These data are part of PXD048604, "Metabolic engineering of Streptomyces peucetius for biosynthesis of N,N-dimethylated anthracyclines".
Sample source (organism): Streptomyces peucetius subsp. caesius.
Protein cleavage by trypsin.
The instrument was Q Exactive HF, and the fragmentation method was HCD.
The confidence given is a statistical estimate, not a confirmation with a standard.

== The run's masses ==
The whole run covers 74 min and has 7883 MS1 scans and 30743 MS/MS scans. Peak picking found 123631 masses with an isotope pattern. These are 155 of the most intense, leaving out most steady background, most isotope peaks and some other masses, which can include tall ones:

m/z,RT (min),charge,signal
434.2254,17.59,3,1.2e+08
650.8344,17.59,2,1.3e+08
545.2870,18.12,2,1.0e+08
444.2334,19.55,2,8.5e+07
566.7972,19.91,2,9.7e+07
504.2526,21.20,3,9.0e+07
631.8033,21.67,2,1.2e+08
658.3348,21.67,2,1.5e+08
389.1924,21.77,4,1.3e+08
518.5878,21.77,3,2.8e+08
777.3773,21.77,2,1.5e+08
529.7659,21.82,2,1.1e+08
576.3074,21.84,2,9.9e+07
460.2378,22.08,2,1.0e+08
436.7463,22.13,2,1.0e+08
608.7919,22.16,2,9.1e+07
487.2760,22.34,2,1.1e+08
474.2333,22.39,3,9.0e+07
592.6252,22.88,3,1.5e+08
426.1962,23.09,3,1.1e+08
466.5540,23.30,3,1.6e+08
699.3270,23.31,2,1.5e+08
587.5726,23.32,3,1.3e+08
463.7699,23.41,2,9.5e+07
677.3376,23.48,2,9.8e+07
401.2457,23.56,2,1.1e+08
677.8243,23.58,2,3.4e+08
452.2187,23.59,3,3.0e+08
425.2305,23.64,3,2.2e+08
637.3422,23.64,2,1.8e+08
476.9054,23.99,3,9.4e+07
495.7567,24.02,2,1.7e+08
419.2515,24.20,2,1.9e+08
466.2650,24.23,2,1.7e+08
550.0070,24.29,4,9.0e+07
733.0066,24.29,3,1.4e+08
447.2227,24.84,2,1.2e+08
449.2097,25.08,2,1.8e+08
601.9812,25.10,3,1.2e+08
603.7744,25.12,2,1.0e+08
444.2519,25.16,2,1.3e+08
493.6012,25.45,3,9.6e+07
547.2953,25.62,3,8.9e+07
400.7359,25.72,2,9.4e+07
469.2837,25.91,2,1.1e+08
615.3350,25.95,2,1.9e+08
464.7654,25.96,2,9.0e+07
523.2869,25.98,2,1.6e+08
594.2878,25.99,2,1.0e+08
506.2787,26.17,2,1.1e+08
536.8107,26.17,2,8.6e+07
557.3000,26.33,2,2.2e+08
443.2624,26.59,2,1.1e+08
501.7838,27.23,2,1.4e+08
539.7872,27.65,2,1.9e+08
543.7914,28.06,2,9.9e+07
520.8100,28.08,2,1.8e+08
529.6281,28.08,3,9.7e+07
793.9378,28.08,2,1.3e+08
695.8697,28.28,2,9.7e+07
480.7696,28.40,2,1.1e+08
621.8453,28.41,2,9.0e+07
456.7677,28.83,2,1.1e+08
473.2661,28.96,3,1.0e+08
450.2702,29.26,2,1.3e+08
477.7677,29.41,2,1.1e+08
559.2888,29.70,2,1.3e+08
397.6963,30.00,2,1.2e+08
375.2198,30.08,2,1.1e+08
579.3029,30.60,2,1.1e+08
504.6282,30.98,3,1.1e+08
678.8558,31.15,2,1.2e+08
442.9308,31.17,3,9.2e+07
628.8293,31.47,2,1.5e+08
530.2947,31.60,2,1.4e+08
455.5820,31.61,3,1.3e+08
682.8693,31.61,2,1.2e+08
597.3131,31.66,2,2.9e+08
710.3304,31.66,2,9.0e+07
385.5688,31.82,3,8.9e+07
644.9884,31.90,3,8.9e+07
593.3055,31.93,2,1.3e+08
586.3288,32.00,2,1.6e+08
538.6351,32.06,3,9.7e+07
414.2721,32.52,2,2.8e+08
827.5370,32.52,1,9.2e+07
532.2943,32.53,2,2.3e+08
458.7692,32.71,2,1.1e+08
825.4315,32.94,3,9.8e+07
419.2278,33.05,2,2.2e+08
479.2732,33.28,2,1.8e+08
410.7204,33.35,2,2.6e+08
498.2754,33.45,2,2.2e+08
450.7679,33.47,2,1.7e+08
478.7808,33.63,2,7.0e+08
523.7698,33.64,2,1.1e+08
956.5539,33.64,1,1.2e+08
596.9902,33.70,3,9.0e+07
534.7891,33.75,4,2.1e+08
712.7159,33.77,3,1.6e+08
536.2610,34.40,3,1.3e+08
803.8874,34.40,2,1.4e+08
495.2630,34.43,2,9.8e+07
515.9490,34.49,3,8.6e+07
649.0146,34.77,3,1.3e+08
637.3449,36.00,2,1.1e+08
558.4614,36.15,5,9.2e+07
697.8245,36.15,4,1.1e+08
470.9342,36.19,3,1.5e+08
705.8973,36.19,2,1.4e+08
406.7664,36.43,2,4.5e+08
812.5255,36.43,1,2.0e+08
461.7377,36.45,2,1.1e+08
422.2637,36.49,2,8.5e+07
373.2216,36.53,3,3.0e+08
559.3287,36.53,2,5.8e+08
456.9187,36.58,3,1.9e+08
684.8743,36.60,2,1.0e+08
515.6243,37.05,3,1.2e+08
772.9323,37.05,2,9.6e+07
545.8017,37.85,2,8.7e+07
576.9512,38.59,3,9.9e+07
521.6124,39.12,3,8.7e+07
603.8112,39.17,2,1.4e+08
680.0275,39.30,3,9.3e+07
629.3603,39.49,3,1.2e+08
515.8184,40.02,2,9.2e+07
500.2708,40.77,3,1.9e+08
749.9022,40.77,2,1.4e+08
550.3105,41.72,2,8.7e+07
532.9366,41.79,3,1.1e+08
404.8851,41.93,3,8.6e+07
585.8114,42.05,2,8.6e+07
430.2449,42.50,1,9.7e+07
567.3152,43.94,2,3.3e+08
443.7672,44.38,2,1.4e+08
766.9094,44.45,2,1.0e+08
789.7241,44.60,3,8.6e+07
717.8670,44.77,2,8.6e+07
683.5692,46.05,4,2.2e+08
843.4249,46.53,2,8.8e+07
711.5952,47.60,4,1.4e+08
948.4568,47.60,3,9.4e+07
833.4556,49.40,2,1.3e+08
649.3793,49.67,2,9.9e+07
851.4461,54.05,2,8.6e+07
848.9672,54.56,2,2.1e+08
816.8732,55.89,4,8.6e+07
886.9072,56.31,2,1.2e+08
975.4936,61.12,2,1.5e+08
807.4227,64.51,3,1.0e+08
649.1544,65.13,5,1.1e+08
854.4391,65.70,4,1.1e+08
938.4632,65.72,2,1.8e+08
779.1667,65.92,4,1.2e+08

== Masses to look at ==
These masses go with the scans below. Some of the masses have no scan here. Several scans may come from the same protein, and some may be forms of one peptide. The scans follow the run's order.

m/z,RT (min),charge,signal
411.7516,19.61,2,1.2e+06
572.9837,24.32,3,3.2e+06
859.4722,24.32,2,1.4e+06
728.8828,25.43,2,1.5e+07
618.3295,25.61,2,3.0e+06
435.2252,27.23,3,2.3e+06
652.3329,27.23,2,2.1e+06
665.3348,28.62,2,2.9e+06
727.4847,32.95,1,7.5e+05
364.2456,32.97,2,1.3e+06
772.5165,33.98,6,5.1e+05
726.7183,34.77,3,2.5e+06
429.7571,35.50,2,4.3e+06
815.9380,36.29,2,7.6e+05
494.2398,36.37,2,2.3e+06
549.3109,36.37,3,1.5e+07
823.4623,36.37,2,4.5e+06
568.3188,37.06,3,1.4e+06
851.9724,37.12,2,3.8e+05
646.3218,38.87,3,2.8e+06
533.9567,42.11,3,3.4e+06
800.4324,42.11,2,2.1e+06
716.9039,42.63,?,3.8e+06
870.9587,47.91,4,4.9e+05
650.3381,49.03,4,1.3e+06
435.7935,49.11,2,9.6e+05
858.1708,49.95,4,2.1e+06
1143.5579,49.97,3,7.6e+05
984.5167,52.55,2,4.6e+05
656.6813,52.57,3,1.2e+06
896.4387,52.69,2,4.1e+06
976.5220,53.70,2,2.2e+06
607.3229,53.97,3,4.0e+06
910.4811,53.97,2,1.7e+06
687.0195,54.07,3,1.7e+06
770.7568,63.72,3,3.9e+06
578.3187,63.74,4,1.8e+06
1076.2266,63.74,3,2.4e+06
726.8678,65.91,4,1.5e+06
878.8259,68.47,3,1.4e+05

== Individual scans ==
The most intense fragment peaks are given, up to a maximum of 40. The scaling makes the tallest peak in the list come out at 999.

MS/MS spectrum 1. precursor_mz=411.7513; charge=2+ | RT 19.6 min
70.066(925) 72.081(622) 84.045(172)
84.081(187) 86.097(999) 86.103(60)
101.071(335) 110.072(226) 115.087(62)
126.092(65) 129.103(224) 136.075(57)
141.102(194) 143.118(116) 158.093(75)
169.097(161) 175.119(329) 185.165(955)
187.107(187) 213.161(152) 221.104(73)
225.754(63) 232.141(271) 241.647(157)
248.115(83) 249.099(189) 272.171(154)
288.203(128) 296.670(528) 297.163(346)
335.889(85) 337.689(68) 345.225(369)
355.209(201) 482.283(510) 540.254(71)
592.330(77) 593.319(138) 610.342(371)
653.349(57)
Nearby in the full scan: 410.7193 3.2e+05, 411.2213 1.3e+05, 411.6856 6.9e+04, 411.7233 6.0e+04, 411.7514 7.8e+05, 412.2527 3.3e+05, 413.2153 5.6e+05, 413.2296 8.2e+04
Explained peaks:
y(1) 175.12
y(2) 232.14
y(3) 345.23
y(4) 482.28
y(4) 2+ 241.65
y(5) 610.34
y(6) 2+ 355.21
b(2) 213.16
y(1)-NH3 158.09
y(5)-NH3 593.32
y(5)-NH3 2+ 297.16
a(2) 185.17
V immonium 72.08
Q-NH3 immonium 84.05
L/I immonium 86.10
Q immonium 101.07
H immonium 110.07
Candidate peptides:
  LVQHLGR - confident, 98%

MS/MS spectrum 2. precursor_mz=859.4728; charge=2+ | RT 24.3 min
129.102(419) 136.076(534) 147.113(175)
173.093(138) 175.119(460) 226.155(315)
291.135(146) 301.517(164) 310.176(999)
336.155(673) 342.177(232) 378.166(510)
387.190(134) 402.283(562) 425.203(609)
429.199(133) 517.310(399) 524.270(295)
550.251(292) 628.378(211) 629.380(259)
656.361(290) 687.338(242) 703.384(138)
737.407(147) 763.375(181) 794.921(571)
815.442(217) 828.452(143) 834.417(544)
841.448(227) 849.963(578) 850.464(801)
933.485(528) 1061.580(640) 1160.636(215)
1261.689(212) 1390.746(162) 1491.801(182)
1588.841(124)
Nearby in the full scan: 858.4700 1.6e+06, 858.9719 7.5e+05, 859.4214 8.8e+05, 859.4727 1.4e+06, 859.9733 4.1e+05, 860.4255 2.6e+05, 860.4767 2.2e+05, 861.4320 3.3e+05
Explained peaks:
y(1) 175.12
y(3) 402.28
y(4) 517.31
y(6) 763.38
y(7) 834.42
y(8) 933.49
y(9) 1061.58
y(10) 1160.64
y(11) 1261.69
y(12) 1390.75
y(13) 1491.80
y(14) 1588.84
y(14) 2+ 794.92
b(2) 226.16
b(6) 656.36
b(3)-NH3 310.18
p-H2O 2+ 849.96
p-NH3 2+ 850.46
int(PTET) 429.20
Candidate peptides:
  KPTETVKVAMDDKVR picked at isotope +1 - confident, 99%

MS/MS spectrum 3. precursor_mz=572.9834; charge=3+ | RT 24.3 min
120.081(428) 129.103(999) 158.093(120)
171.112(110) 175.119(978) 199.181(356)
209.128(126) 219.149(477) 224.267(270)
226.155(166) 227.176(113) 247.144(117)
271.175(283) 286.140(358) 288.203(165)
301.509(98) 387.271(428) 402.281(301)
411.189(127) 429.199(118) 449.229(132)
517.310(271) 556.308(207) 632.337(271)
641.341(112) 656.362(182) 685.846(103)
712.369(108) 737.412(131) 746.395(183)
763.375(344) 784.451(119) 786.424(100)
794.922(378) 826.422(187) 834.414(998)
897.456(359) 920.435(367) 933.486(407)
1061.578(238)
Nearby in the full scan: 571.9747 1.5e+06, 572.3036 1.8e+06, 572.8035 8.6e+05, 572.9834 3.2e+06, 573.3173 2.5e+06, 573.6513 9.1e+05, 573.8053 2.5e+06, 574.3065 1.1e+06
Explained peaks:
y(1) 175.12
y(3) 402.28
y(4) 517.31
y(5) 632.34
y(6) 763.38
y(7) 834.41
y(8) 933.49
y(9) 1061.58
y(13) 2+ 746.40
y(14) 2+ 794.92
b(2) 226.16
b(6) 656.36
b(7) 784.45
y(1)-NH3 158.09
b(2)-NH3 209.13
int(VA) 171.11
int(PTET) 429.20
Candidate peptides:
  KPTETVKVAMDDKVR - confident, 99%

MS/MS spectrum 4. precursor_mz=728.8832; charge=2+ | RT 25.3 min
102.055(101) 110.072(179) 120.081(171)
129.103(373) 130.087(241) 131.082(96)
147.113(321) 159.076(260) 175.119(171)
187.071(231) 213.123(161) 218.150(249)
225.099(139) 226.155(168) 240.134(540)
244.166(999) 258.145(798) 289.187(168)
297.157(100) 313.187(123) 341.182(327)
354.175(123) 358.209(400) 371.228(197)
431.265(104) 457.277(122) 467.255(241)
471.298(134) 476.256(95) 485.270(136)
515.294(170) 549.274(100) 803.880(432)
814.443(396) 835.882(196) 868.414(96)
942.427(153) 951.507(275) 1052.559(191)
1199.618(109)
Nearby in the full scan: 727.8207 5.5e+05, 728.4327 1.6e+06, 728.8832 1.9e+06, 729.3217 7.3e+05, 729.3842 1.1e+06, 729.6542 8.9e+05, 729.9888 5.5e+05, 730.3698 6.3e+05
Explained peaks:
y(1) 147.11
y(2) 218.15
y(3) 289.19
b(9) 2+ 549.27
y(1)-H2O 129.10
y(1)-NH3 130.09
a(1) 102.06
F immonium 120.08
Candidate peptides:
  [Acetyl]-SRQFTYKSGAAAK - possible, 45%
  SRQFTYK[Acetyl]SGAAAK - unlikely, 10%
  something unlisted - possible, 45%
The doubt is over which residue is modified.

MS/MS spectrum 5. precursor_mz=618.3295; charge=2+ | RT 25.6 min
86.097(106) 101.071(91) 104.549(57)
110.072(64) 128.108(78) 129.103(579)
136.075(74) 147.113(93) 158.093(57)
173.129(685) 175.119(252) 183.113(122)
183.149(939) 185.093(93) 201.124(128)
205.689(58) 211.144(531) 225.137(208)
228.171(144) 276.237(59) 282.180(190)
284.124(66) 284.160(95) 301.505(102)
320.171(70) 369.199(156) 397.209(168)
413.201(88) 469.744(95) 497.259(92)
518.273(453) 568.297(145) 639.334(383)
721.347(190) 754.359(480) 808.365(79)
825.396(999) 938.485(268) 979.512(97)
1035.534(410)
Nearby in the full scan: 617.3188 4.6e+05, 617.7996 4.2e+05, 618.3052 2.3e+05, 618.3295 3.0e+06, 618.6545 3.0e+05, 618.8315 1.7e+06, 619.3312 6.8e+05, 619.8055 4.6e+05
Explained peaks:
y(1) 175.12
y(3) 369.20
y(4) 497.26
y(5) 568.30
y(6) 639.33
y(6) 2+ 320.17
y(7) 754.36
y(8) 825.40
y(8) 2+ 413.20
y(9) 938.49
y(9) 2+ 469.74
y(10) 1035.53
y(10) 2+ 518.27
b(2) 201.12
y(1)-NH3 158.09
y(8)-NH3 808.37
b(2)-H2O 183.11
a(2) 173.13
int(PL-CO) 183.15
int(PL) 211.14
int(PLA) 282.18
int(PLAD) 397.21
L/I immonium 86.10
Q immonium 101.07
H immonium 110.07
Candidate peptides:
  TVPLADAAQGHR - confident, 99%

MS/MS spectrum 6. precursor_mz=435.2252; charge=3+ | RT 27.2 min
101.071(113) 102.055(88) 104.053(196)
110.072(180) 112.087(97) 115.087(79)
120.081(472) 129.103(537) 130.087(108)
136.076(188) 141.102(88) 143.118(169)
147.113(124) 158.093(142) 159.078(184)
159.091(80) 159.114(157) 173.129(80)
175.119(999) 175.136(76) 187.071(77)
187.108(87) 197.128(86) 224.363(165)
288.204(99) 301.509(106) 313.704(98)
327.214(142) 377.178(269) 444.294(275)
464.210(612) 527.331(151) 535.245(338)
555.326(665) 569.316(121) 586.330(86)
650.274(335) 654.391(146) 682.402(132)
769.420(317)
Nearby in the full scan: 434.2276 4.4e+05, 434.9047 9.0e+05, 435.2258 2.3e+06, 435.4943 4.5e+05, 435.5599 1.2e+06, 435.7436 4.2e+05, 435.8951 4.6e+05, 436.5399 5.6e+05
Explained peaks:
y(1) 175.12
y(3) 377.18
y(4) 464.21
y(5) 535.25
y(6) 650.27
b(3) 327.21
b(5) 555.33
b(6) 654.39
b(7) 769.42
y(1)-NH3 158.09
a(2) 143.12
a(5) 527.33
int(AS) 159.08
int(DA) 187.07
E immonium 102.06
R-NH3 immonium 112.09
Candidate peptides:
  GLRVEVDASSDR - confident, 99%

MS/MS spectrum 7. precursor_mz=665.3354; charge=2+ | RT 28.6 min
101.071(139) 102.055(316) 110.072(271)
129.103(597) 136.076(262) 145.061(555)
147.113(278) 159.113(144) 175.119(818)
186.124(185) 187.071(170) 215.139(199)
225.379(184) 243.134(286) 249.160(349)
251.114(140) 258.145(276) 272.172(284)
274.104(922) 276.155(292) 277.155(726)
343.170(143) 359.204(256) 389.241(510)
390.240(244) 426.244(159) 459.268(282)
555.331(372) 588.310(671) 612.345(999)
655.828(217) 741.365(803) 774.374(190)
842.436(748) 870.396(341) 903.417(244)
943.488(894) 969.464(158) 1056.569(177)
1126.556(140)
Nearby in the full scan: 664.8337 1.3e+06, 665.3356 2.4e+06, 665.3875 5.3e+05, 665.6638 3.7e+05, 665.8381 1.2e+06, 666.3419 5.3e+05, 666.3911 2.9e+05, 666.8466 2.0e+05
Explained peaks:
y(1) 175.12
y(2) 272.17
y(3) 359.20
y(5) 555.33
y(6) 612.35
y(8) 842.44
y(9) 943.49
y(10) 1056.57
b(2) 145.06
b(3) 274.10
int(GE) 187.07
int(LT) 215.14
int(EL) 243.13
E immonium 102.06
Candidate peptides:
  SGELTTEGPVSPR - confident, 99%
Protein: MerR family transcriptional regulator (OGH68_10090, A0ABY6I761)

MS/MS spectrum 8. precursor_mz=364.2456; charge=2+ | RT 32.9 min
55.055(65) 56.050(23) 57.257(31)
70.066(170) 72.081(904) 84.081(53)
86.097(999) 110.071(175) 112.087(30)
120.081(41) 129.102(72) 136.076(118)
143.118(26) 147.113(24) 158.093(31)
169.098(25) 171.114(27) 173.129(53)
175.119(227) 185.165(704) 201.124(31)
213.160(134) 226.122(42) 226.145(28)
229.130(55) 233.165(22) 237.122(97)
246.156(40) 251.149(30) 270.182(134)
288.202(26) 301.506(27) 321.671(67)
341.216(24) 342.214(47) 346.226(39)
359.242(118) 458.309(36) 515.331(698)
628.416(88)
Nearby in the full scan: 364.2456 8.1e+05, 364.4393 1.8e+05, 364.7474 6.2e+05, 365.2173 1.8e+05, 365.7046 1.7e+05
Explained peaks:
y(1) 175.12
y(2) 246.16
y(3) 359.24
y(4) 458.31
y(5) 515.33
y(6) 628.42
b(2) 213.16
b(3) 270.18
y(1)-NH3 158.09
y(2)-NH3 229.13
y(3)-NH3 342.21
a(2) 185.17
int(LG-CO) 143.12
int(LG) 171.11
int(GVIA) 341.22
V immonium 72.08
L/I immonium 86.10
R-NH3 immonium 112.09
Candidate peptides:
  VLGVIAR - confident, 99%
Protein: histidine kinase (OGH68_24505, A0ABY6II14)

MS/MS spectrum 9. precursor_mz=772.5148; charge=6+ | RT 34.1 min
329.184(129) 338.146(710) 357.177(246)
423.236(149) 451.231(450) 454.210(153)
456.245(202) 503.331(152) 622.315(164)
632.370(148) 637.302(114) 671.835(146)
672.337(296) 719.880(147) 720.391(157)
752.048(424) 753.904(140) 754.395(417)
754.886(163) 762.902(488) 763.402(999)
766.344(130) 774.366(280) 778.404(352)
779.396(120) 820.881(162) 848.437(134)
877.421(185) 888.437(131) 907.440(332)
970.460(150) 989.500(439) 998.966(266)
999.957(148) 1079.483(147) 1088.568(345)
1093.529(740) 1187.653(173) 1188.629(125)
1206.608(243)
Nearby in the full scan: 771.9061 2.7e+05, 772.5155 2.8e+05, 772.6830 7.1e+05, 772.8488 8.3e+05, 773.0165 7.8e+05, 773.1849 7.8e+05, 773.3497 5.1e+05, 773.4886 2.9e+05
Explained peaks: none made
Candidate peptides: unassigned
Seems to contain ions of: AEHIWEGVSSATTR, charge 2, m/z 772.38; its peaks: b(3) 338.15, b(4) 451.23, y(6) 622.32, y(8) 778.40, y(10) 1093.53, y(11) 1206.61

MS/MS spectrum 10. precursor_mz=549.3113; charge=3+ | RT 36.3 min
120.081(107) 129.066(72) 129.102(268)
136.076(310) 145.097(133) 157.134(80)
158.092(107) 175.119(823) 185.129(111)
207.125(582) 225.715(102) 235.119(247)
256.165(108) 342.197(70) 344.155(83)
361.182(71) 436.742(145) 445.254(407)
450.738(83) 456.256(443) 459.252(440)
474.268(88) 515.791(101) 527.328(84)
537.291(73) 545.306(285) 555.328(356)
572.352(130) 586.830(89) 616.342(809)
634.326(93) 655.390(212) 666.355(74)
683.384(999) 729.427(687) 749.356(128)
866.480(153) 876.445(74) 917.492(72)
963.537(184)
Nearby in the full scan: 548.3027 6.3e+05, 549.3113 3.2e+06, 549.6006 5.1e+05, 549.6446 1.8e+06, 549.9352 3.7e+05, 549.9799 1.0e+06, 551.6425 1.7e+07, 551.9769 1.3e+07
Explained peaks:
y(1) 175.12
y(3) 361.18
y(4) 474.27
y(5) 545.31
y(6) 616.34
y(7) 729.43
y(8) 866.48
y(9) 963.54
b(4) 456.26
b(5) 555.33
b(6) 683.38
b(6) 2+ 342.20
b(8) 917.49
b(8) 2+ 459.25
b(9) 2+ 515.79
b(11) 2+ 586.83
y(1)-NH3 158.09
y(3)-NH3 344.16
y(10)-H2O 2+ 537.29
b(6)-NH3 666.36
b(8)-NH3 2+ 450.74
a(5) 527.33
a(6) 655.39
int(LA-CO) 157.13
int(LA) 185.13
int(PH-CO) 207.13
int(PH) 235.12
int(LAA) 256.17
Candidate peptides:
  RLGEVQPHLAALADR - confident, 99%

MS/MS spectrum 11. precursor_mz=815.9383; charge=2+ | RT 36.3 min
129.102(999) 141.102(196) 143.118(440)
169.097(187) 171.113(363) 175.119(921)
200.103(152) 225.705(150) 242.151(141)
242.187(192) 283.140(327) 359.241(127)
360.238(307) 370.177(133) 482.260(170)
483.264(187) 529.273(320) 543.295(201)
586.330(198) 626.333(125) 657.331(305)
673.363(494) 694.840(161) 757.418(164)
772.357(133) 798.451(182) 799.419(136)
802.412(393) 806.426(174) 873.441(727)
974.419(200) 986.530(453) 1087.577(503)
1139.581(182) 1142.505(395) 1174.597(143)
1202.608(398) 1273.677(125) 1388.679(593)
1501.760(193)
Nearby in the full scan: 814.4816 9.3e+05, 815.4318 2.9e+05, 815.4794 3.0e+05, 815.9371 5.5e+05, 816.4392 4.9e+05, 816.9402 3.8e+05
Explained peaks:
y(1) 175.12
y(3) 360.24
y(5) 586.33
y(6) 673.36
y(7) 802.41
y(8) 873.44
y(9) 986.53
y(10) 1087.58
y(11) 1202.61
y(12) 1388.68
y(12) 2+ 694.84
y(13) 1501.76
b(2) 242.19
b(4) 543.30
b(6) 757.42
b(5)-H2O 626.33
p-H2O 2+ 806.43
Candidate peptides:
  KLWDTLAESPEGKR picked at isotope +1 - confident, 99%

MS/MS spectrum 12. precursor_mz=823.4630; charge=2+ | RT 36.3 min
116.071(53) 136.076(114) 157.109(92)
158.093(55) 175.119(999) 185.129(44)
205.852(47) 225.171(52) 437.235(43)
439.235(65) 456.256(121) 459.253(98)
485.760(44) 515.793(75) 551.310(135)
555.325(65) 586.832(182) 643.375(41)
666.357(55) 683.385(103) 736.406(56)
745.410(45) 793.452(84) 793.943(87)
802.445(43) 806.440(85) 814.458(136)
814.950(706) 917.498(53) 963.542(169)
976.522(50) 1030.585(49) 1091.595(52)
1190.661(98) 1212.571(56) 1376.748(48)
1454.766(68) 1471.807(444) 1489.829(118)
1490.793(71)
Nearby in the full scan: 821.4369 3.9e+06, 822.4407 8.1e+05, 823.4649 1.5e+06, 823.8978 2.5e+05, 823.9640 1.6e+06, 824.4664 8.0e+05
Same neutral mass as scan 10, at another charge and at about the same time. Shared peaks include that scan's b(5), b(6), b(8), b(8) 2+, b(9) 2+, b(11) 2+, y(1) and y(9).
Explained peaks:
y(1) 175.12
y(9) 963.54
y(10) 1091.60
y(11) 1190.66
y(13) 1376.75
y(14) 1489.83
y(14) 2+ 745.41
b(4) 456.26
b(5) 555.33
b(6) 683.39
b(8) 917.50
b(8) 2+ 459.25
b(9) 1030.59
b(9) 2+ 515.79
b(10) 2+ 551.31
b(11) 2+ 586.83
b(12) 2+ 643.38
b(14) 1471.81
b(14) 2+ 736.41
y(1)-H2O 157.11
y(1)-NH3 158.09
b(4)-NH3 439.24
b(6)-NH3 666.36
b(14)-NH3 1454.77
p-H2O 2+ 814.46
p-NH3 2+ 814.95
int(LA) 185.13
Candidate peptides:
  RLGEVQPHLAALADR - confident, 99%

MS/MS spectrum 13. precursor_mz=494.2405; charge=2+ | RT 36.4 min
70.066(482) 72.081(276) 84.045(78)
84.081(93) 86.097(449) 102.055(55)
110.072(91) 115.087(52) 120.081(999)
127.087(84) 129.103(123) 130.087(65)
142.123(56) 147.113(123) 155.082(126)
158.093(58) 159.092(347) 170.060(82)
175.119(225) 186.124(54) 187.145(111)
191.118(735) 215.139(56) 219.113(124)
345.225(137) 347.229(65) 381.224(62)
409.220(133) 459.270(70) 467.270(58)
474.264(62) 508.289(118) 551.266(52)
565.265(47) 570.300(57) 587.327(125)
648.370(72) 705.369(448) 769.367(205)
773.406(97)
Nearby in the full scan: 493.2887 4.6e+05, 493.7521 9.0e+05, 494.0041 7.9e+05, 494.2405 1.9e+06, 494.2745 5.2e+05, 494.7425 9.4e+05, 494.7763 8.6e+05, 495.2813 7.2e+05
Explained peaks:
y(1) 175.12
y(3) 409.22
y(4) 508.29
y(7) 769.37
b(2) 219.11
y(1)-NH3 158.09
y(7)-CH4SO 705.37
a(2) 191.12
V immonium 72.08
F immonium 120.08
Candidate peptides:
  AFGGM[Oxidation]VSFR - confident, 99%
Protein: Cystathionine gamma-synthase (OGH68_23175, A0ABY6ID04)

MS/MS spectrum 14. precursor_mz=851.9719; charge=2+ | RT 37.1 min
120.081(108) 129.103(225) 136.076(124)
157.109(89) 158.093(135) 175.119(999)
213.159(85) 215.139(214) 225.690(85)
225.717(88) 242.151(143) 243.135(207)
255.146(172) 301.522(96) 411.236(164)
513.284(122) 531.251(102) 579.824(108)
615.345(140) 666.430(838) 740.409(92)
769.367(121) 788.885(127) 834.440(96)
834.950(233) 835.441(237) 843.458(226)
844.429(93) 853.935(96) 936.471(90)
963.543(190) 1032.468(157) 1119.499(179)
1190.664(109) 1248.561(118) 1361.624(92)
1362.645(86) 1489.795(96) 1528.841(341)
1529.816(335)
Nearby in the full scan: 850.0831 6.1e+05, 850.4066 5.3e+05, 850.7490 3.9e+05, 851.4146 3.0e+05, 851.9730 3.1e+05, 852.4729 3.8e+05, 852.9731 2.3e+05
Explained peaks:
y(1) 175.12
y(9) 963.54
y(11) 1190.66
b(4) 513.28
b(6) 740.41
b(10) 2+ 579.82
b(11) 2+ 615.35
b(14) 1528.84
y(1)-H2O 157.11
y(1)-NH3 158.09
y(14)-NH3 1529.82
p-NH3 2+ 843.46
Candidate peptides:
  RLGE[Carbamidomethyl]VQPHLAALADR - unlikely, 15%
  [Carbamidomethyl]-RLGEVQPHLAALADR - unlikely, 15%
  something unlisted - likely, 70%
The doubt is over which residue is modified.

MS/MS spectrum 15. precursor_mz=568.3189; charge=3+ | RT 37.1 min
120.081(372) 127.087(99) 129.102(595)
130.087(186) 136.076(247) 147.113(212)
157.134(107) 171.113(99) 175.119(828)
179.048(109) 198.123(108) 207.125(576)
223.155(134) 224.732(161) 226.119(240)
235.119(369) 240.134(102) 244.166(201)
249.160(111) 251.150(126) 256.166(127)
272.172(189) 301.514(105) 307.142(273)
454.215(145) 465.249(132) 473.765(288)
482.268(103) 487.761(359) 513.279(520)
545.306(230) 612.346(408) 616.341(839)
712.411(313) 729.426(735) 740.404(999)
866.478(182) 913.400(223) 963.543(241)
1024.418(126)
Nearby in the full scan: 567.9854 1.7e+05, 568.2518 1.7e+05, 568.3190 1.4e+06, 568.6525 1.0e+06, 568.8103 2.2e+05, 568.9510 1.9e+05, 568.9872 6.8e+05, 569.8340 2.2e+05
Relative to scan 10, this peptide measures about 57.02 Da heavier. Recurring here: that scan's y(1), y(5), y(6), y(7), y(8) and y(9). Shifted by that mass, divided by the ion's charge: scan 10's b(4) to 513.28, b(5) to 612.35, b(6) to 740.40, b(8) 2+ to 487.76.
Explained peaks:
y(1) 175.12
y(5) 545.31
y(6) 616.34
y(7) 729.43
y(8) 866.48
y(9) 963.54
y(9) 2+ 482.27
b(4) 513.28
b(5) 612.35
b(6) 740.40
b(8) 2+ 487.76
y(9)-NH3 2+ 473.77
a(6) 712.41
int(LG) 171.11
int(QP-CO) 198.12
int(PH-CO) 207.13
int(HL-CO) 223.16
int(QP) 226.12
int(PH) 235.12
int(HL) 251.15
int(LAA) 256.17
Candidate peptides:
  [Carbamidomethyl]-RLGEVQPHLAALADR - possible, 60%
  RLGE[Carbamidomethyl]VQPHLAALADR - unlikely, 5%
  something unlisted - unlikely, 35%
The doubt is over which residue is modified.

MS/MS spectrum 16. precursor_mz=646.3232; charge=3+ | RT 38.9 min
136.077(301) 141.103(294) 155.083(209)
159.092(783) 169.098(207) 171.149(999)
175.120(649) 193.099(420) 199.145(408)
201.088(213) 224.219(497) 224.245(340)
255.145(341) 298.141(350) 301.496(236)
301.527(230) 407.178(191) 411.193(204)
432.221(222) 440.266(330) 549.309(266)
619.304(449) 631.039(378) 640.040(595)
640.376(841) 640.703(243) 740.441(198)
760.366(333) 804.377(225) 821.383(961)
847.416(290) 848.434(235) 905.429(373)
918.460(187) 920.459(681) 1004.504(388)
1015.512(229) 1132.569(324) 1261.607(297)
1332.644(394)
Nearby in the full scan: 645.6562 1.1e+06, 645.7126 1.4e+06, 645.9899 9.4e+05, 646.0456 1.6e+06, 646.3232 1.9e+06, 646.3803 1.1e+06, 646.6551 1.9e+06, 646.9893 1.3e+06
Explained peaks:
y(1) 175.12
y(4) 432.22
y(7) 804.38
y(8) 905.43
y(9) 1004.50
y(10) 1132.57
y(11) 1261.61
y(12) 1332.64
b(2) 199.15
a(2) 171.15
Y immonium 136.08
W immonium 159.09
Candidate peptides:
  VVGYWAEQVTDEKGAER - confident, 99%

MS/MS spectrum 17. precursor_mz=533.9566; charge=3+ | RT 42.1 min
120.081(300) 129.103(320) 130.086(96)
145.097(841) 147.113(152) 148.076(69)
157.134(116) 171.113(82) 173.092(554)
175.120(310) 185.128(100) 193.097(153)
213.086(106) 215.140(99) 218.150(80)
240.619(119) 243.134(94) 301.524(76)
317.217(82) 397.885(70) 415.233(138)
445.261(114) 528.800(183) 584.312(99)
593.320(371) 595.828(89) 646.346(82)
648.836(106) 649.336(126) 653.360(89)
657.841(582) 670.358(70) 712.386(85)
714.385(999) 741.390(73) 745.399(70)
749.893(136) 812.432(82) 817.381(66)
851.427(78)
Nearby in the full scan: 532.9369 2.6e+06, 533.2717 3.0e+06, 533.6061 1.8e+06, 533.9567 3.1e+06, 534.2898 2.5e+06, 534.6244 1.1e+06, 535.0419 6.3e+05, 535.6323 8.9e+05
Explained peaks:
y(1) 175.12
y(4) 445.26
y(8) 2+ 415.23
y(10) 2+ 528.80
y(11) 2+ 593.32
y(12) 2+ 657.84
y(13) 2+ 714.39
y(14) 2+ 749.89
b(2) 173.09
y(6)-NH3 670.36
y(7)-NH3 741.39
y(8)-NH3 812.43
y(11)-H2O 2+ 584.31
y(12)-H2O 2+ 648.84
y(12)-NH3 2+ 649.34
a(2) 145.10
int(AL-CO) 157.13
int(AL) 185.13
int(LE-CO) 215.14
int(LE) 243.13
Candidate peptides:
  TALEENLAAIEGGRR - probable, 85%
  TALEENLAALEGGRR - unlikely, 15%
The I/L forms fit the peaks equally well.
Protein: Cystathionine gamma-synthase (OGH68_23175, A0ABY6ID04)

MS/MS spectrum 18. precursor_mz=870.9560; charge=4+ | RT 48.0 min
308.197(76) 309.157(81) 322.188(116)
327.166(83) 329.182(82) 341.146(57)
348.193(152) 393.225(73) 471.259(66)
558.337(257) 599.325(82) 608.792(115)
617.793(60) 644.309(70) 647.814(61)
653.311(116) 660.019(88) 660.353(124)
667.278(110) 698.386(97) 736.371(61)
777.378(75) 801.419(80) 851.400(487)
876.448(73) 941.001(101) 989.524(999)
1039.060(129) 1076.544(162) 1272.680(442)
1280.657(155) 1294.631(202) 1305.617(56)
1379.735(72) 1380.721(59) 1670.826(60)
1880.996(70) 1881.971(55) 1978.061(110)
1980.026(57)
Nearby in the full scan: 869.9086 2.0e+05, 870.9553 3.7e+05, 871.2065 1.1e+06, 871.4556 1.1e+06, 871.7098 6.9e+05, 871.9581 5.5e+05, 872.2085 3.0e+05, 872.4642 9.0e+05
Explained peaks:
y(6) 558.34
y(8) 801.42
y(12) 1280.66
y(13) 1379.74
y(15) 1670.83
y(17) 1881.00
y(17) 2+ 941.00
y(18) 1978.06
y(18) 2+ 989.52
y(18) 3+ 660.02
y(19) 2+ 1039.06
b(3) 322.19
b(4) 393.23
b(8) 736.37
b(9) 851.40
b(13) 2+ 617.79
b(14) 1305.62
b(14) 2+ 653.31
b(13)-H2O 2+ 608.79
b(14)-H2O 2+ 644.31
int(PPI) 308.20
int(PQT-H2O) 309.16
int(PQT) 327.17
int(TGAV) 329.18
int(DPQ) 341.15
int(PPIY) 471.26
int(PPIYQV) 698.39
y(18) 3+ isotope 660.35
Candidate peptides:
  AIHAGNTADPQTGAVVPPIYQVSTYKQDGVGGLR - probable, 90%
Protein: Cystathionine gamma-synthase (OGH68_23175, A0ABY6ID04)

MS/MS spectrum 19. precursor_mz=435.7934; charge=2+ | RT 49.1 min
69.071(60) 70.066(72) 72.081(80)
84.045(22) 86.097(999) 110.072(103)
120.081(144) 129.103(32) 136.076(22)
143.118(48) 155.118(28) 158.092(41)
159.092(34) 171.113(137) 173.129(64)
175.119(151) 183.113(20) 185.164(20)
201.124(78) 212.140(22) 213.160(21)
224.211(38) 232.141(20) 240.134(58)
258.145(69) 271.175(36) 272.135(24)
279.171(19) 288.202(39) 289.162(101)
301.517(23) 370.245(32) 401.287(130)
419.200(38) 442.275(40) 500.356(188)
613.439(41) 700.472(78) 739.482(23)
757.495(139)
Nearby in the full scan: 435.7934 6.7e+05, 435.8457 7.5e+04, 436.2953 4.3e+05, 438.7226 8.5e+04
Explained peaks:
y(1) 175.12
y(2) 288.20
y(3) 401.29
y(4) 500.36
y(5) 613.44
y(6) 700.47
y(7) 757.50
b(2) 171.11
b(3) 258.15
y(1)-NH3 158.09
y(2)-NH3 271.18
y(7)-H2O 739.48
y(7)-H2O 2+ 370.25
b(3)-H2O 240.13
a(2) 143.12
int(SL-CO) 173.13
int(SL-H2O) 183.11
int(LV-CO) 185.16
int(SL) 201.12
int(LV) 213.16
V immonium 72.08
L/I immonium 86.10
Candidate peptides:
  IGSLVLLR - confident, 99%
Protein: histidine kinase (OGH68_24505, A0ABY6II14)

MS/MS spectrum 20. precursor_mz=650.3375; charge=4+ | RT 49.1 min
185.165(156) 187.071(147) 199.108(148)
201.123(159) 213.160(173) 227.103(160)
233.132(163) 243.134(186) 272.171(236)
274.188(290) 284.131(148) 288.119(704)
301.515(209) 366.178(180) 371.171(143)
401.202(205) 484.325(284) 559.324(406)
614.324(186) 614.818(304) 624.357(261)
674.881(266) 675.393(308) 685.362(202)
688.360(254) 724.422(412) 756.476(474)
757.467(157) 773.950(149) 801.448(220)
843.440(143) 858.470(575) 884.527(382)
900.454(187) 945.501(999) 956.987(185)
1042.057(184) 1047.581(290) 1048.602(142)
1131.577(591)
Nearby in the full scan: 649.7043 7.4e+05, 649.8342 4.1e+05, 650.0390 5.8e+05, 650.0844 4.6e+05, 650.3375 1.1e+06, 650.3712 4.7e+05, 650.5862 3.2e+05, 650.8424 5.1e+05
Explained peaks:
y(16) 2+ 900.45
y(17) 2+ 956.99
y(19) 2+ 1042.06
b(3) 288.12
Candidate peptides:
  TADPEGLLDTYESERHPVGAAVLR picked at isotope +2 - possible, 50%
  something unlisted - possible, 50%

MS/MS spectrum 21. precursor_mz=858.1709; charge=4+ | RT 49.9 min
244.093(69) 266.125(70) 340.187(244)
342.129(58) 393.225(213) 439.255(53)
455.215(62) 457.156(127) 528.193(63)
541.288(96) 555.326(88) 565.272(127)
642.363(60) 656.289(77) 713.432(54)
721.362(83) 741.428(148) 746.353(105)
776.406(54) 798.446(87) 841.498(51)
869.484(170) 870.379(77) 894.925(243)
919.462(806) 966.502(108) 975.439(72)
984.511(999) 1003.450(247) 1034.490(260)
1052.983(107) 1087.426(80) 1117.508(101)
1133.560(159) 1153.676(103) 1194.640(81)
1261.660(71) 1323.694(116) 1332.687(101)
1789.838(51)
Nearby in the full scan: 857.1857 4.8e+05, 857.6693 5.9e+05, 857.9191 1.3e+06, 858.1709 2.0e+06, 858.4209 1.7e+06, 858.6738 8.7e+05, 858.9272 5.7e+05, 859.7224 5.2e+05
Explained peaks:
y(3) 393.23
y(5) 565.27
y(7) 721.36
y(9) 919.46
y(10) 1034.49
y(11) 1133.56
y(12) 1261.66
y(13) 1332.69
y(17) 2+ 894.93
y(19) 2+ 1003.45
y(20) 2+ 1052.98
y(21) 2+ 1117.51
b(5) 555.33
b(6) 642.36
b(7) 741.43
b(8) 798.45
b(9) 869.48
b(10) 984.51
b(11) 2+ 541.29
b(12) 1194.64
b(13) 1323.69
b(10)-H2O 966.50
a(7) 713.43
int(GAD) 244.09
int(PIE) 340.19
int(PDE) 342.13
int(PIEV) 439.26
int(DPIE) 455.22
int(PDED) 457.16
int(PDEDA) 528.19
int(PDEDAK) 656.29
Candidate peptides:
  GVRIESVGADPIEVGC[Carbamidomethyl]PDEDAKVDPTGVGDAFR picked at isotope +2 - confident, 99%

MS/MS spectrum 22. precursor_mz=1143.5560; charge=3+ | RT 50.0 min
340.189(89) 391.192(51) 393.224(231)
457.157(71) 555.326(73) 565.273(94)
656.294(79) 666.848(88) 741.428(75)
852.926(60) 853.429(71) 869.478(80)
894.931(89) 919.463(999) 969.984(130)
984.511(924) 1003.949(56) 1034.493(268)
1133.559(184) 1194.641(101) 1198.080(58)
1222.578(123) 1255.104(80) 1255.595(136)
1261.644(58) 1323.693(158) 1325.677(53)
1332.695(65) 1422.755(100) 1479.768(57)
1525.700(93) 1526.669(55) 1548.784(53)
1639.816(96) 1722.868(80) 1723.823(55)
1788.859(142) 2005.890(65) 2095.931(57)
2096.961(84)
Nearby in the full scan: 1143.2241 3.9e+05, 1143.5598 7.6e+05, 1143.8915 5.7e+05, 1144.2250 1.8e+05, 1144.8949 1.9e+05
Explained peaks:
y(3) 393.22
y(5) 565.27
y(9) 919.46
y(10) 1034.49
y(11) 1133.56
y(12) 1261.64
y(13) 1332.70
y(13) 2+ 666.85
y(17) 1788.86
y(17) 2+ 894.93
y(19) 2005.89
y(23) 2+ 1222.58
b(5) 555.33
b(7) 741.43
b(9) 869.48
b(10) 984.51
b(12) 1194.64
b(13) 1323.69
b(14) 1422.76
b(15) 1479.77
b(16) 1639.82
b(20) 2095.93
b(24) 2+ 1255.10
int(PIE) 340.19
int(PDED) 457.16
b(24) 2+ isotope 1255.60
Candidate peptides:
  GVRIESVGADPIEVGC[Carbamidomethyl]PDEDAKVDPTGVGDAFR picked at isotope +1 - confident, 99%

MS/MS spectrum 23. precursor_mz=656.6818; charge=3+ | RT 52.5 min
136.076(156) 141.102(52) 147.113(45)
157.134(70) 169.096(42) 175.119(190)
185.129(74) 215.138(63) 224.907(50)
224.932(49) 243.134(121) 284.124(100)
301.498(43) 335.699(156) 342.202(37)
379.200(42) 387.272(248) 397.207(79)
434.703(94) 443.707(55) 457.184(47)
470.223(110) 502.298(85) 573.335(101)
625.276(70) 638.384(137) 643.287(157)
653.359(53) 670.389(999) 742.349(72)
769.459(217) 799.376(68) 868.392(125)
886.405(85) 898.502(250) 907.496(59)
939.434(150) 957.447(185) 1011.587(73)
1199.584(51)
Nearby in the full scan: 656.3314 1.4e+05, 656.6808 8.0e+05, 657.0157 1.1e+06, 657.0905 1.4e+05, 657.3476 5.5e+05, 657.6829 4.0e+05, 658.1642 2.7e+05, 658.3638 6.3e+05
Explained peaks:
y(1) 175.12
y(3) 387.27
y(4) 502.30
y(5) 573.34
y(6) 670.39
y(6) 2+ 335.70
y(7) 769.46
y(8) 898.50
y(9) 1011.59
b(4) 457.18
b(6) 643.29
b(7) 742.35
b(8) 799.38
b(9) 886.41
b(9) 2+ 443.71
b(10) 957.45
b(12) 1199.58
y(6)-NH3 653.36
b(6)-H2O 625.28
b(9)-H2O 868.39
b(9)-H2O 2+ 434.70
b(10)-H2O 939.43
b(10)-H2O 2+ 470.22
int(PA-CO) 141.10
int(AL-CO) 157.13
int(PA) 169.10
int(AL) 185.13
int(LE-CO) 215.14
int(LE) 243.13
int(PAD) 284.12
int(LEV) 342.20
int(EVPA) 397.21
Candidate peptides:
  M[Oxidation]THASVVGSALEVPADLVR - confident, 99%
Protein: Cystathionine gamma-synthase (OGH68_23175, A0ABY6ID04)

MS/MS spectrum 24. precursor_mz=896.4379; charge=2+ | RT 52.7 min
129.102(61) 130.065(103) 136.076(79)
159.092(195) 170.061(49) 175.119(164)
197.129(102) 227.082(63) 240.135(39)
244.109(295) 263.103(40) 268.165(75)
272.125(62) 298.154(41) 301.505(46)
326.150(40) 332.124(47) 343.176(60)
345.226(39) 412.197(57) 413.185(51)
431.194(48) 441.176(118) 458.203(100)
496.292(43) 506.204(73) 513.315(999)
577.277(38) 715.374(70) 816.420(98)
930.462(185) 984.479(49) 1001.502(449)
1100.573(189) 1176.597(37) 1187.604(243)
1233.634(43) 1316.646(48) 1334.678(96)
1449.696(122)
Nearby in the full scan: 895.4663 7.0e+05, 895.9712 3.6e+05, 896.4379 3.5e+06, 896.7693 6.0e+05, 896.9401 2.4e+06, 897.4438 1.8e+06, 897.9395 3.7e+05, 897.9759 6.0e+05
Explained peaks:
y(1) 175.12
y(3) 345.23
y(5) 513.32
y(7) 715.37
y(8) 816.42
y(9) 930.46
y(10) 1001.50
y(11) 1100.57
y(12) 1187.60
y(13) 1334.68
y(14) 1449.70
b(2) 244.11
b(3) 343.18
b(4) 458.20
y(5)-NH3 496.29
y(10)-NH3 984.48
int(PAA) 240.14
int(DF) 263.10
int(GVD) 272.13
W immonium 159.09
Candidate peptides:
  WGVDFSVANTSDPAAVR - confident, 99%
Protein: Cystathionine gamma-synthase (OGH68_23175, A0ABY6ID04)

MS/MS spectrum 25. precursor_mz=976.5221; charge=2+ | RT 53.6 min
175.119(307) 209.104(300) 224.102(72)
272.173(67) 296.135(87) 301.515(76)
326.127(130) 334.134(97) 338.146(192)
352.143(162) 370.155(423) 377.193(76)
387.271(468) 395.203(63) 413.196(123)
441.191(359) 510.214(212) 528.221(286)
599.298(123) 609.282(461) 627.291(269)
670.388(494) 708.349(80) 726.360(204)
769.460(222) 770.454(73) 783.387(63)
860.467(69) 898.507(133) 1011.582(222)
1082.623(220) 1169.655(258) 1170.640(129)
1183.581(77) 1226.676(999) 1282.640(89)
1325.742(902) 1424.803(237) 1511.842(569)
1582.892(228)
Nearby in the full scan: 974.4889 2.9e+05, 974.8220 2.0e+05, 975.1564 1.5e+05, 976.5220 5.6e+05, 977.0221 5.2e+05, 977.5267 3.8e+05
Relative to scan 23, this peptide measures about 15.99 Da lighter. The peaks in common include that scan's y(1), y(3), y(6), y(7), y(8) and y(9). Moved by the same mass: that scan's b(4) to 441.19, b(6) to 627.29, b(7) to 726.36, b(8) to 783.39, b(12) to 1183.58.
Explained peaks:
y(1) 175.12
y(3) 387.27
y(6) 670.39
y(7) 769.46
y(8) 898.51
y(9) 1011.58
y(10) 1082.62
y(11) 1169.66
y(12) 1226.68
y(13) 1325.74
y(14) 1424.80
y(15) 1511.84
y(16) 1582.89
y(17) 2+ 860.47
b(3) 370.16
b(4) 441.19
b(5) 528.22
b(6) 627.29
b(7) 726.36
b(8) 783.39
b(12) 1183.58
b(13) 1282.64
b(3)-H2O 352.14
b(5)-H2O 510.21
b(6)-H2O 609.28
b(7)-H2O 708.35
a(4) 413.20
a(6) 599.30
int(HA) 209.10
int(HAS) 296.14
int(HASV) 395.20
Candidate peptides:
  MTHASVVGSALEVPADLVR - confident, 99%
Protein: Cystathionine gamma-synthase (OGH68_23175, A0ABY6ID04)

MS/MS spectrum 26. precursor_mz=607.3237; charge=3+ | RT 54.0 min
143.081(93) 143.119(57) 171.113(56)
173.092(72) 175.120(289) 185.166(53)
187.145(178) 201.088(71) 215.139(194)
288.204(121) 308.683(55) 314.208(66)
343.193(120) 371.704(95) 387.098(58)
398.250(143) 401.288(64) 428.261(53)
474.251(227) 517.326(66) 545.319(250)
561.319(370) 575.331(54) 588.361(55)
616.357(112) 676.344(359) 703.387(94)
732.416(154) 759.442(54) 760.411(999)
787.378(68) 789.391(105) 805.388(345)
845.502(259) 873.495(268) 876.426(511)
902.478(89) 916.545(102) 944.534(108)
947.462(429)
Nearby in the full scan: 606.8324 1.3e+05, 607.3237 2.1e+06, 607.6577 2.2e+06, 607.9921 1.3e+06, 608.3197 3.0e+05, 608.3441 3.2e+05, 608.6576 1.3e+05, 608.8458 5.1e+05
Explained peaks:
y(1) 175.12
y(2) 288.20
y(3) 401.29
y(4) 561.32
y(5) 676.34
y(6) 805.39
y(7) 876.43
y(8) 947.46
b(4) 398.25
b(5) 545.32
b(6) 616.36
b(6) 2+ 308.68
b(7) 703.39
b(8) 760.41
b(9) 873.50
b(10) 944.53
y(6)-H2O 787.38
b(7)-H2O 2+ 343.19
b(8)-H2O 2+ 371.70
a(5) 517.33
a(6) 588.36
a(8) 732.42
a(9) 845.50
int(AA) 143.08
int(GL-CO) 143.12
int(GL) 171.11
int(AE-CO) 173.09
int(AE) 201.09
Candidate peptides:
  RGLAFASGLAAEDC[Carbamidomethyl]LLR - confident, 99%
Protein: Cystathionine gamma-synthase (OGH68_23175, A0ABY6ID04)

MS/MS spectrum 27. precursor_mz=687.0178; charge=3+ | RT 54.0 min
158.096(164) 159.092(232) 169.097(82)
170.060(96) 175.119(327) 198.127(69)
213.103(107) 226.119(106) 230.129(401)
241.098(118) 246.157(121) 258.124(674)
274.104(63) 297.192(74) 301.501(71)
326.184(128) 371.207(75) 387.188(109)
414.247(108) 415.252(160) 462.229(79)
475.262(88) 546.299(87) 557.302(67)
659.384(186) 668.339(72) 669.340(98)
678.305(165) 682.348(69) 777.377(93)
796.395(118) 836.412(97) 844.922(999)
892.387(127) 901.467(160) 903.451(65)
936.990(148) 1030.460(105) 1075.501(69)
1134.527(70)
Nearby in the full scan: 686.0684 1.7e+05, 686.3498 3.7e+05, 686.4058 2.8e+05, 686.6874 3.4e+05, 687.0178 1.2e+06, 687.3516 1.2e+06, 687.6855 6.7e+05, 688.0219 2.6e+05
Explained peaks:
y(1) 175.12
y(2) 246.16
y(5) 475.26
y(6) 546.30
y(7) 659.38
y(9) 903.45
y(11) 1075.50
y(16) 2+ 796.40
y(17) 2+ 844.92
y(18) 2+ 901.47
y(19) 2+ 936.99
b(2) 258.12
b(3) 371.21
b(16) 2+ 836.41
a(2) 230.13
int(DLAS) 387.19
W immonium 159.09
Candidate peptides:
  WALPGGFVRGDEDLASAAAR - confident, 99%

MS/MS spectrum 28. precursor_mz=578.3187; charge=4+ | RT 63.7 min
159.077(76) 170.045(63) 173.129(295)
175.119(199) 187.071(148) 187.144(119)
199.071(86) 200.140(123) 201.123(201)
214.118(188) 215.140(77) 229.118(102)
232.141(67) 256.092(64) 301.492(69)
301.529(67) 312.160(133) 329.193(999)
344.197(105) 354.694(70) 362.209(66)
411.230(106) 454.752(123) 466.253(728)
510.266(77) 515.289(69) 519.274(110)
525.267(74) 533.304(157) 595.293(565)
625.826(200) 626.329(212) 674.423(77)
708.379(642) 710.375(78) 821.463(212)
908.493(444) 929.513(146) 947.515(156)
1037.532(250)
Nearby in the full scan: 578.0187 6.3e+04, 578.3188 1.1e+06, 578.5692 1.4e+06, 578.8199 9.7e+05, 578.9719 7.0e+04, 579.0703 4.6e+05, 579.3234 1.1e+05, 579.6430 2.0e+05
Explained peaks:
y(1) 175.12
y(2) 232.14
y(3) 329.19
y(4) 466.25
y(5) 595.29
y(6) 708.38
y(6) 2+ 354.69
y(7) 821.46
y(7) 2+ 411.23
y(8) 908.49
y(8) 2+ 454.75
y(9) 1037.53
y(9) 2+ 519.27
y(12) 2+ 625.83
b(2) 200.14
b(6) 674.42
b(9) 947.52
y(9)-H2O 2+ 510.27
b(9)-H2O 929.51
int(GE-CO) 159.08
int(SL-CO) 173.13
int(GE) 187.07
int(TL-CO) 187.14
int(SL) 201.12
int(GGV) 214.12
int(TL) 215.14
int(VE) 229.12
int(LFT-H2O) 344.20
int(LFT) 362.21
y(12) 2+ isotope 626.33
Candidate peptides:
  AKLFTLGESLGGVESLIEHPGR - confident, 99%
Protein: Cystathionine gamma-synthase (OGH68_23175, A0ABY6ID04)

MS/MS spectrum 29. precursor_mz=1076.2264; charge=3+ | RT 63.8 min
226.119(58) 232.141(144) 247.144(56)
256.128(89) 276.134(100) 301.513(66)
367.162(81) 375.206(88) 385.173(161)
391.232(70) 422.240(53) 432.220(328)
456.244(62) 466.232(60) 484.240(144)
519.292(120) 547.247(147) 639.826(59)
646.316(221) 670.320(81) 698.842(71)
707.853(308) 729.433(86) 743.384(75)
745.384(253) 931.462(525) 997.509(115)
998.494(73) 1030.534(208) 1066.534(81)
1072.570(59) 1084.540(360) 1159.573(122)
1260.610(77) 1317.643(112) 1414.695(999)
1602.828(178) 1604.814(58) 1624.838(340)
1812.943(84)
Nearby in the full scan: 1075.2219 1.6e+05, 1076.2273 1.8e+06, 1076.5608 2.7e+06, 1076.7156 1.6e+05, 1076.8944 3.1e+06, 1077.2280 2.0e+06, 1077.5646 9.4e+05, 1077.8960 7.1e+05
Explained peaks:
y(2) 232.14
y(4) 432.22
y(5) 547.25
y(6) 646.32
y(7) 745.38
y(8) 931.46
y(8) 2+ 466.23
y(9) 1030.53
y(10) 1159.57
y(12) 1317.64
y(13) 1414.70
y(13) 2+ 707.85
y(15) 1624.84
b(2) 247.14
b(3) 375.21
b(9) 997.51
b(10) 1084.54
b(12) 2+ 639.83
b(16) 1602.83
y(13)-H2O 2+ 698.84
b(10)-H2O 1066.53
int(GAP) 226.12
int(PGT) 256.13
int(FQ) 276.13
int(PGTE) 385.17
int(PPPV) 391.23
int(PPVGA) 422.24
int(PGTEV) 484.24
int(PPPVGA) 519.29
int(PGTEVW) 670.32
Candidate peptides:
  VFQASDLVHSPPPVGAPLPGTEVWVVDAEGR - confident, 99%

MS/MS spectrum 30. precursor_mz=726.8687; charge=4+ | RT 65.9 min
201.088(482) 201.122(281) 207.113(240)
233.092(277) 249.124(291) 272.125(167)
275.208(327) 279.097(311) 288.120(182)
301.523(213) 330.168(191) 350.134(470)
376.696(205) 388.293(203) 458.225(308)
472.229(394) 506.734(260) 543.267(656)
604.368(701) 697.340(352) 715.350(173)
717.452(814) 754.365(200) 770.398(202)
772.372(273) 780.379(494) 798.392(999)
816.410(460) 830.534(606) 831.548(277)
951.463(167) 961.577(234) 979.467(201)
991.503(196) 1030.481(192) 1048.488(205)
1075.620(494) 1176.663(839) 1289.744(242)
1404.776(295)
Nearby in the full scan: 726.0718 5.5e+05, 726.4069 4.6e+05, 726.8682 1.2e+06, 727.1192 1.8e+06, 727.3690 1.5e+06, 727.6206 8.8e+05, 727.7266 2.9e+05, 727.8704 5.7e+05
Explained peaks:
y(2) 275.21
y(3) 388.29
y(5) 604.37
y(6) 717.45
y(7) 830.53
y(8) 961.58
y(9) 1075.62
y(10) 1176.66
y(11) 1289.74
y(12) 1404.78
b(7) 715.35
b(8) 816.41
b(9) 979.47
b(4)-H2O 472.23
b(5)-H2O 543.27
b(7)-H2O 697.34
b(8)-H2O 798.39
b(10)-H2O 1048.49
a(2) 249.12
int(AE) 201.09
int(IS) 201.12
int(AEA) 272.13
int(YD) 279.10
int(SAE) 288.12
int(DIT) 330.17
int(AYD) 350.13
Candidate peptides:
  EFGRAPGTYSAEAYDITNMIISEIKK - confident, 99%

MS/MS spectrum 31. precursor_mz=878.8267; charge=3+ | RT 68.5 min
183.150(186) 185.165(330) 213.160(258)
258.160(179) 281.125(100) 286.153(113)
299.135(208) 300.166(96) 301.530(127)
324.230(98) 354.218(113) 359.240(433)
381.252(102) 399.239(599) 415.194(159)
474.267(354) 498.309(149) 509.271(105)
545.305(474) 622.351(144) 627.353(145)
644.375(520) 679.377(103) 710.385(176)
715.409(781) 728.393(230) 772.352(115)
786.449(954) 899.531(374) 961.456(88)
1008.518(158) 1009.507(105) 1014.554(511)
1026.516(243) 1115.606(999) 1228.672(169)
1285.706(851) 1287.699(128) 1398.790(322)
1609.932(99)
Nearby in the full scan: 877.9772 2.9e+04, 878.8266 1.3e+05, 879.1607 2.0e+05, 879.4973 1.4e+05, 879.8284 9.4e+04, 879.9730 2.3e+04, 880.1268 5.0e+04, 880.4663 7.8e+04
Explained peaks:
y(3) 359.24
y(4) 474.27
y(5) 545.31
y(6) 644.38
y(7) 715.41
y(8) 786.45
y(9) 899.53
y(10) 1014.55
y(11) 1115.61
y(12) 1228.67
y(13) 1285.71
y(14) 1398.79
b(2) 213.16
b(3) 399.24
b(4) 498.31
b(5) 627.35
b(6) 728.39
b(9) 1026.52
b(6)-H2O 710.39
b(9)-H2O 1008.52
b(9)-NH3 1009.51
a(2) 185.17
int(WV-CO) 258.16
int(PSN-H2O) 281.13
int(WV) 286.15
int(PSN) 299.14
int(PLL) 324.23
int(PLLG) 381.25
int(PSNPL) 509.27
Candidate peptides:
  VIWVETPSNPLLGITDIAAVADIAR - confident, 99%
Protein: Cystathionine gamma-synthase (OGH68_23175, A0ABY6ID04)

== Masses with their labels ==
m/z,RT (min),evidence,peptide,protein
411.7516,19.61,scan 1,LVQHLGR,-
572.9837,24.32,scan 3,KPTETVKVAMDDKVR,-
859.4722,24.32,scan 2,KPTETVKVAMDDKVR picked at isotope +1,-
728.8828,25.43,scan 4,[Acetyl]-SRQFTYKSGAAAK (only a guess),-
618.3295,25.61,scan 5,TVPLADAAQGHR,-
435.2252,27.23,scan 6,GLRVEVDASSDR,-
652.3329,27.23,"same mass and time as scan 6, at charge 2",GLRVEVDASSDR,-
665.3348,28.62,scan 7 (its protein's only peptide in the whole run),SGELTTEGPVSPR,MerR family transcriptional regulator (A0ABY6I761) (rests on one peptide)
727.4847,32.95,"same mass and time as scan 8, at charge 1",VLGVIAR,histidine kinase (A0ABY6II14)
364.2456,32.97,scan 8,VLGVIAR,histidine kinase (A0ABY6II14)
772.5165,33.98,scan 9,unassigned,-
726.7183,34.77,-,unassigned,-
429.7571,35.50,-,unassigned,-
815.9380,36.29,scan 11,KLWDTLAESPEGKR picked at isotope +1,-
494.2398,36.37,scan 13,AFGGM[Oxidation]VSFR,Cystathionine gamma-synthase (A0ABY6ID04)
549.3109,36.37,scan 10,RLGEVQPHLAALADR,-
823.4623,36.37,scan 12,RLGEVQPHLAALADR,-
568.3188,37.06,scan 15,[Carbamidomethyl]-RLGEVQPHLAALADR (uncertain),-
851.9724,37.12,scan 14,RLGE[Carbamidomethyl]VQPHLAALADR (only a guess),-
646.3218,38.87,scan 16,VVGYWAEQVTDEKGAER,-
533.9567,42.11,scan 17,TALEENLAAIEGGRR,Cystathionine gamma-synthase (A0ABY6ID04)
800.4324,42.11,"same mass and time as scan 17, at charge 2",TALEENLAAIEGGRR,Cystathionine gamma-synthase (A0ABY6ID04)
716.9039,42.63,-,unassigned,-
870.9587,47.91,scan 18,AIHAGNTADPQTGAVVPPIYQVSTYKQDGVGGLR,Cystathionine gamma-synthase (A0ABY6ID04)
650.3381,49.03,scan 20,TADPEGLLDTYESERHPVGAAVLR picked at isotope +2 (uncertain),-
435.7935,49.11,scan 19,IGSLVLLR,histidine kinase (A0ABY6II14)
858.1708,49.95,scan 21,GVRIESVGADPIEVGC[Carbamidomethyl]PDEDAKVDPTGVGDAFR picked at isotope +2,-
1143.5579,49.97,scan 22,GVRIESVGADPIEVGC[Carbamidomethyl]PDEDAKVDPTGVGDAFR picked at isotope +1,-
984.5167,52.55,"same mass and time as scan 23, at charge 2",M[Oxidation]THASVVGSALEVPADLVR,Cystathionine gamma-synthase (A0ABY6ID04)
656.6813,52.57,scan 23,M[Oxidation]THASVVGSALEVPADLVR,Cystathionine gamma-synthase (A0ABY6ID04)
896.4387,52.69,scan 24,WGVDFSVANTSDPAAVR,Cystathionine gamma-synthase (A0ABY6ID04)
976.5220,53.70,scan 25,MTHASVVGSALEVPADLVR,Cystathionine gamma-synthase (A0ABY6ID04)
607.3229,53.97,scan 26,RGLAFASGLAAEDC[Carbamidomethyl]LLR,Cystathionine gamma-synthase (A0ABY6ID04)
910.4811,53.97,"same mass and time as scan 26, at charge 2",RGLAFASGLAAEDC[Carbamidomethyl]LLR,Cystathionine gamma-synthase (A0ABY6ID04)
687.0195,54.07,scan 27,WALPGGFVRGDEDLASAAAR,-
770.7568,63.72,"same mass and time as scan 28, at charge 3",AKLFTLGESLGGVESLIEHPGR,Cystathionine gamma-synthase (A0ABY6ID04)
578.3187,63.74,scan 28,AKLFTLGESLGGVESLIEHPGR,Cystathionine gamma-synthase (A0ABY6ID04)
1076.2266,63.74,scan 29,VFQASDLVHSPPPVGAPLPGTEVWVVDAEGR,-
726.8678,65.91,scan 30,EFGRAPGTYSAEAYDITNMIISEIKK,-
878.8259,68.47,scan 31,VIWVETPSNPLLGITDIAAVADIAR,Cystathionine gamma-synthase (A0ABY6ID04)

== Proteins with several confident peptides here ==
- Scans 8 and 19: 2 peptides of histidine kinase (OGH68_24505, A0ABY6II14). These scans cover residues 117-123 and 262-269 of its 491 residues.
- Scans 13, 17, 18, 23, 24, 25, 26, 28 and 31: 8 peptides of Cystathionine gamma-synthase (OGH68_23175, A0ABY6ID04). These scans cover residues 14-47, 61-91, 121-137, 146-170, 301-309 and 324-364 of its 384 residues.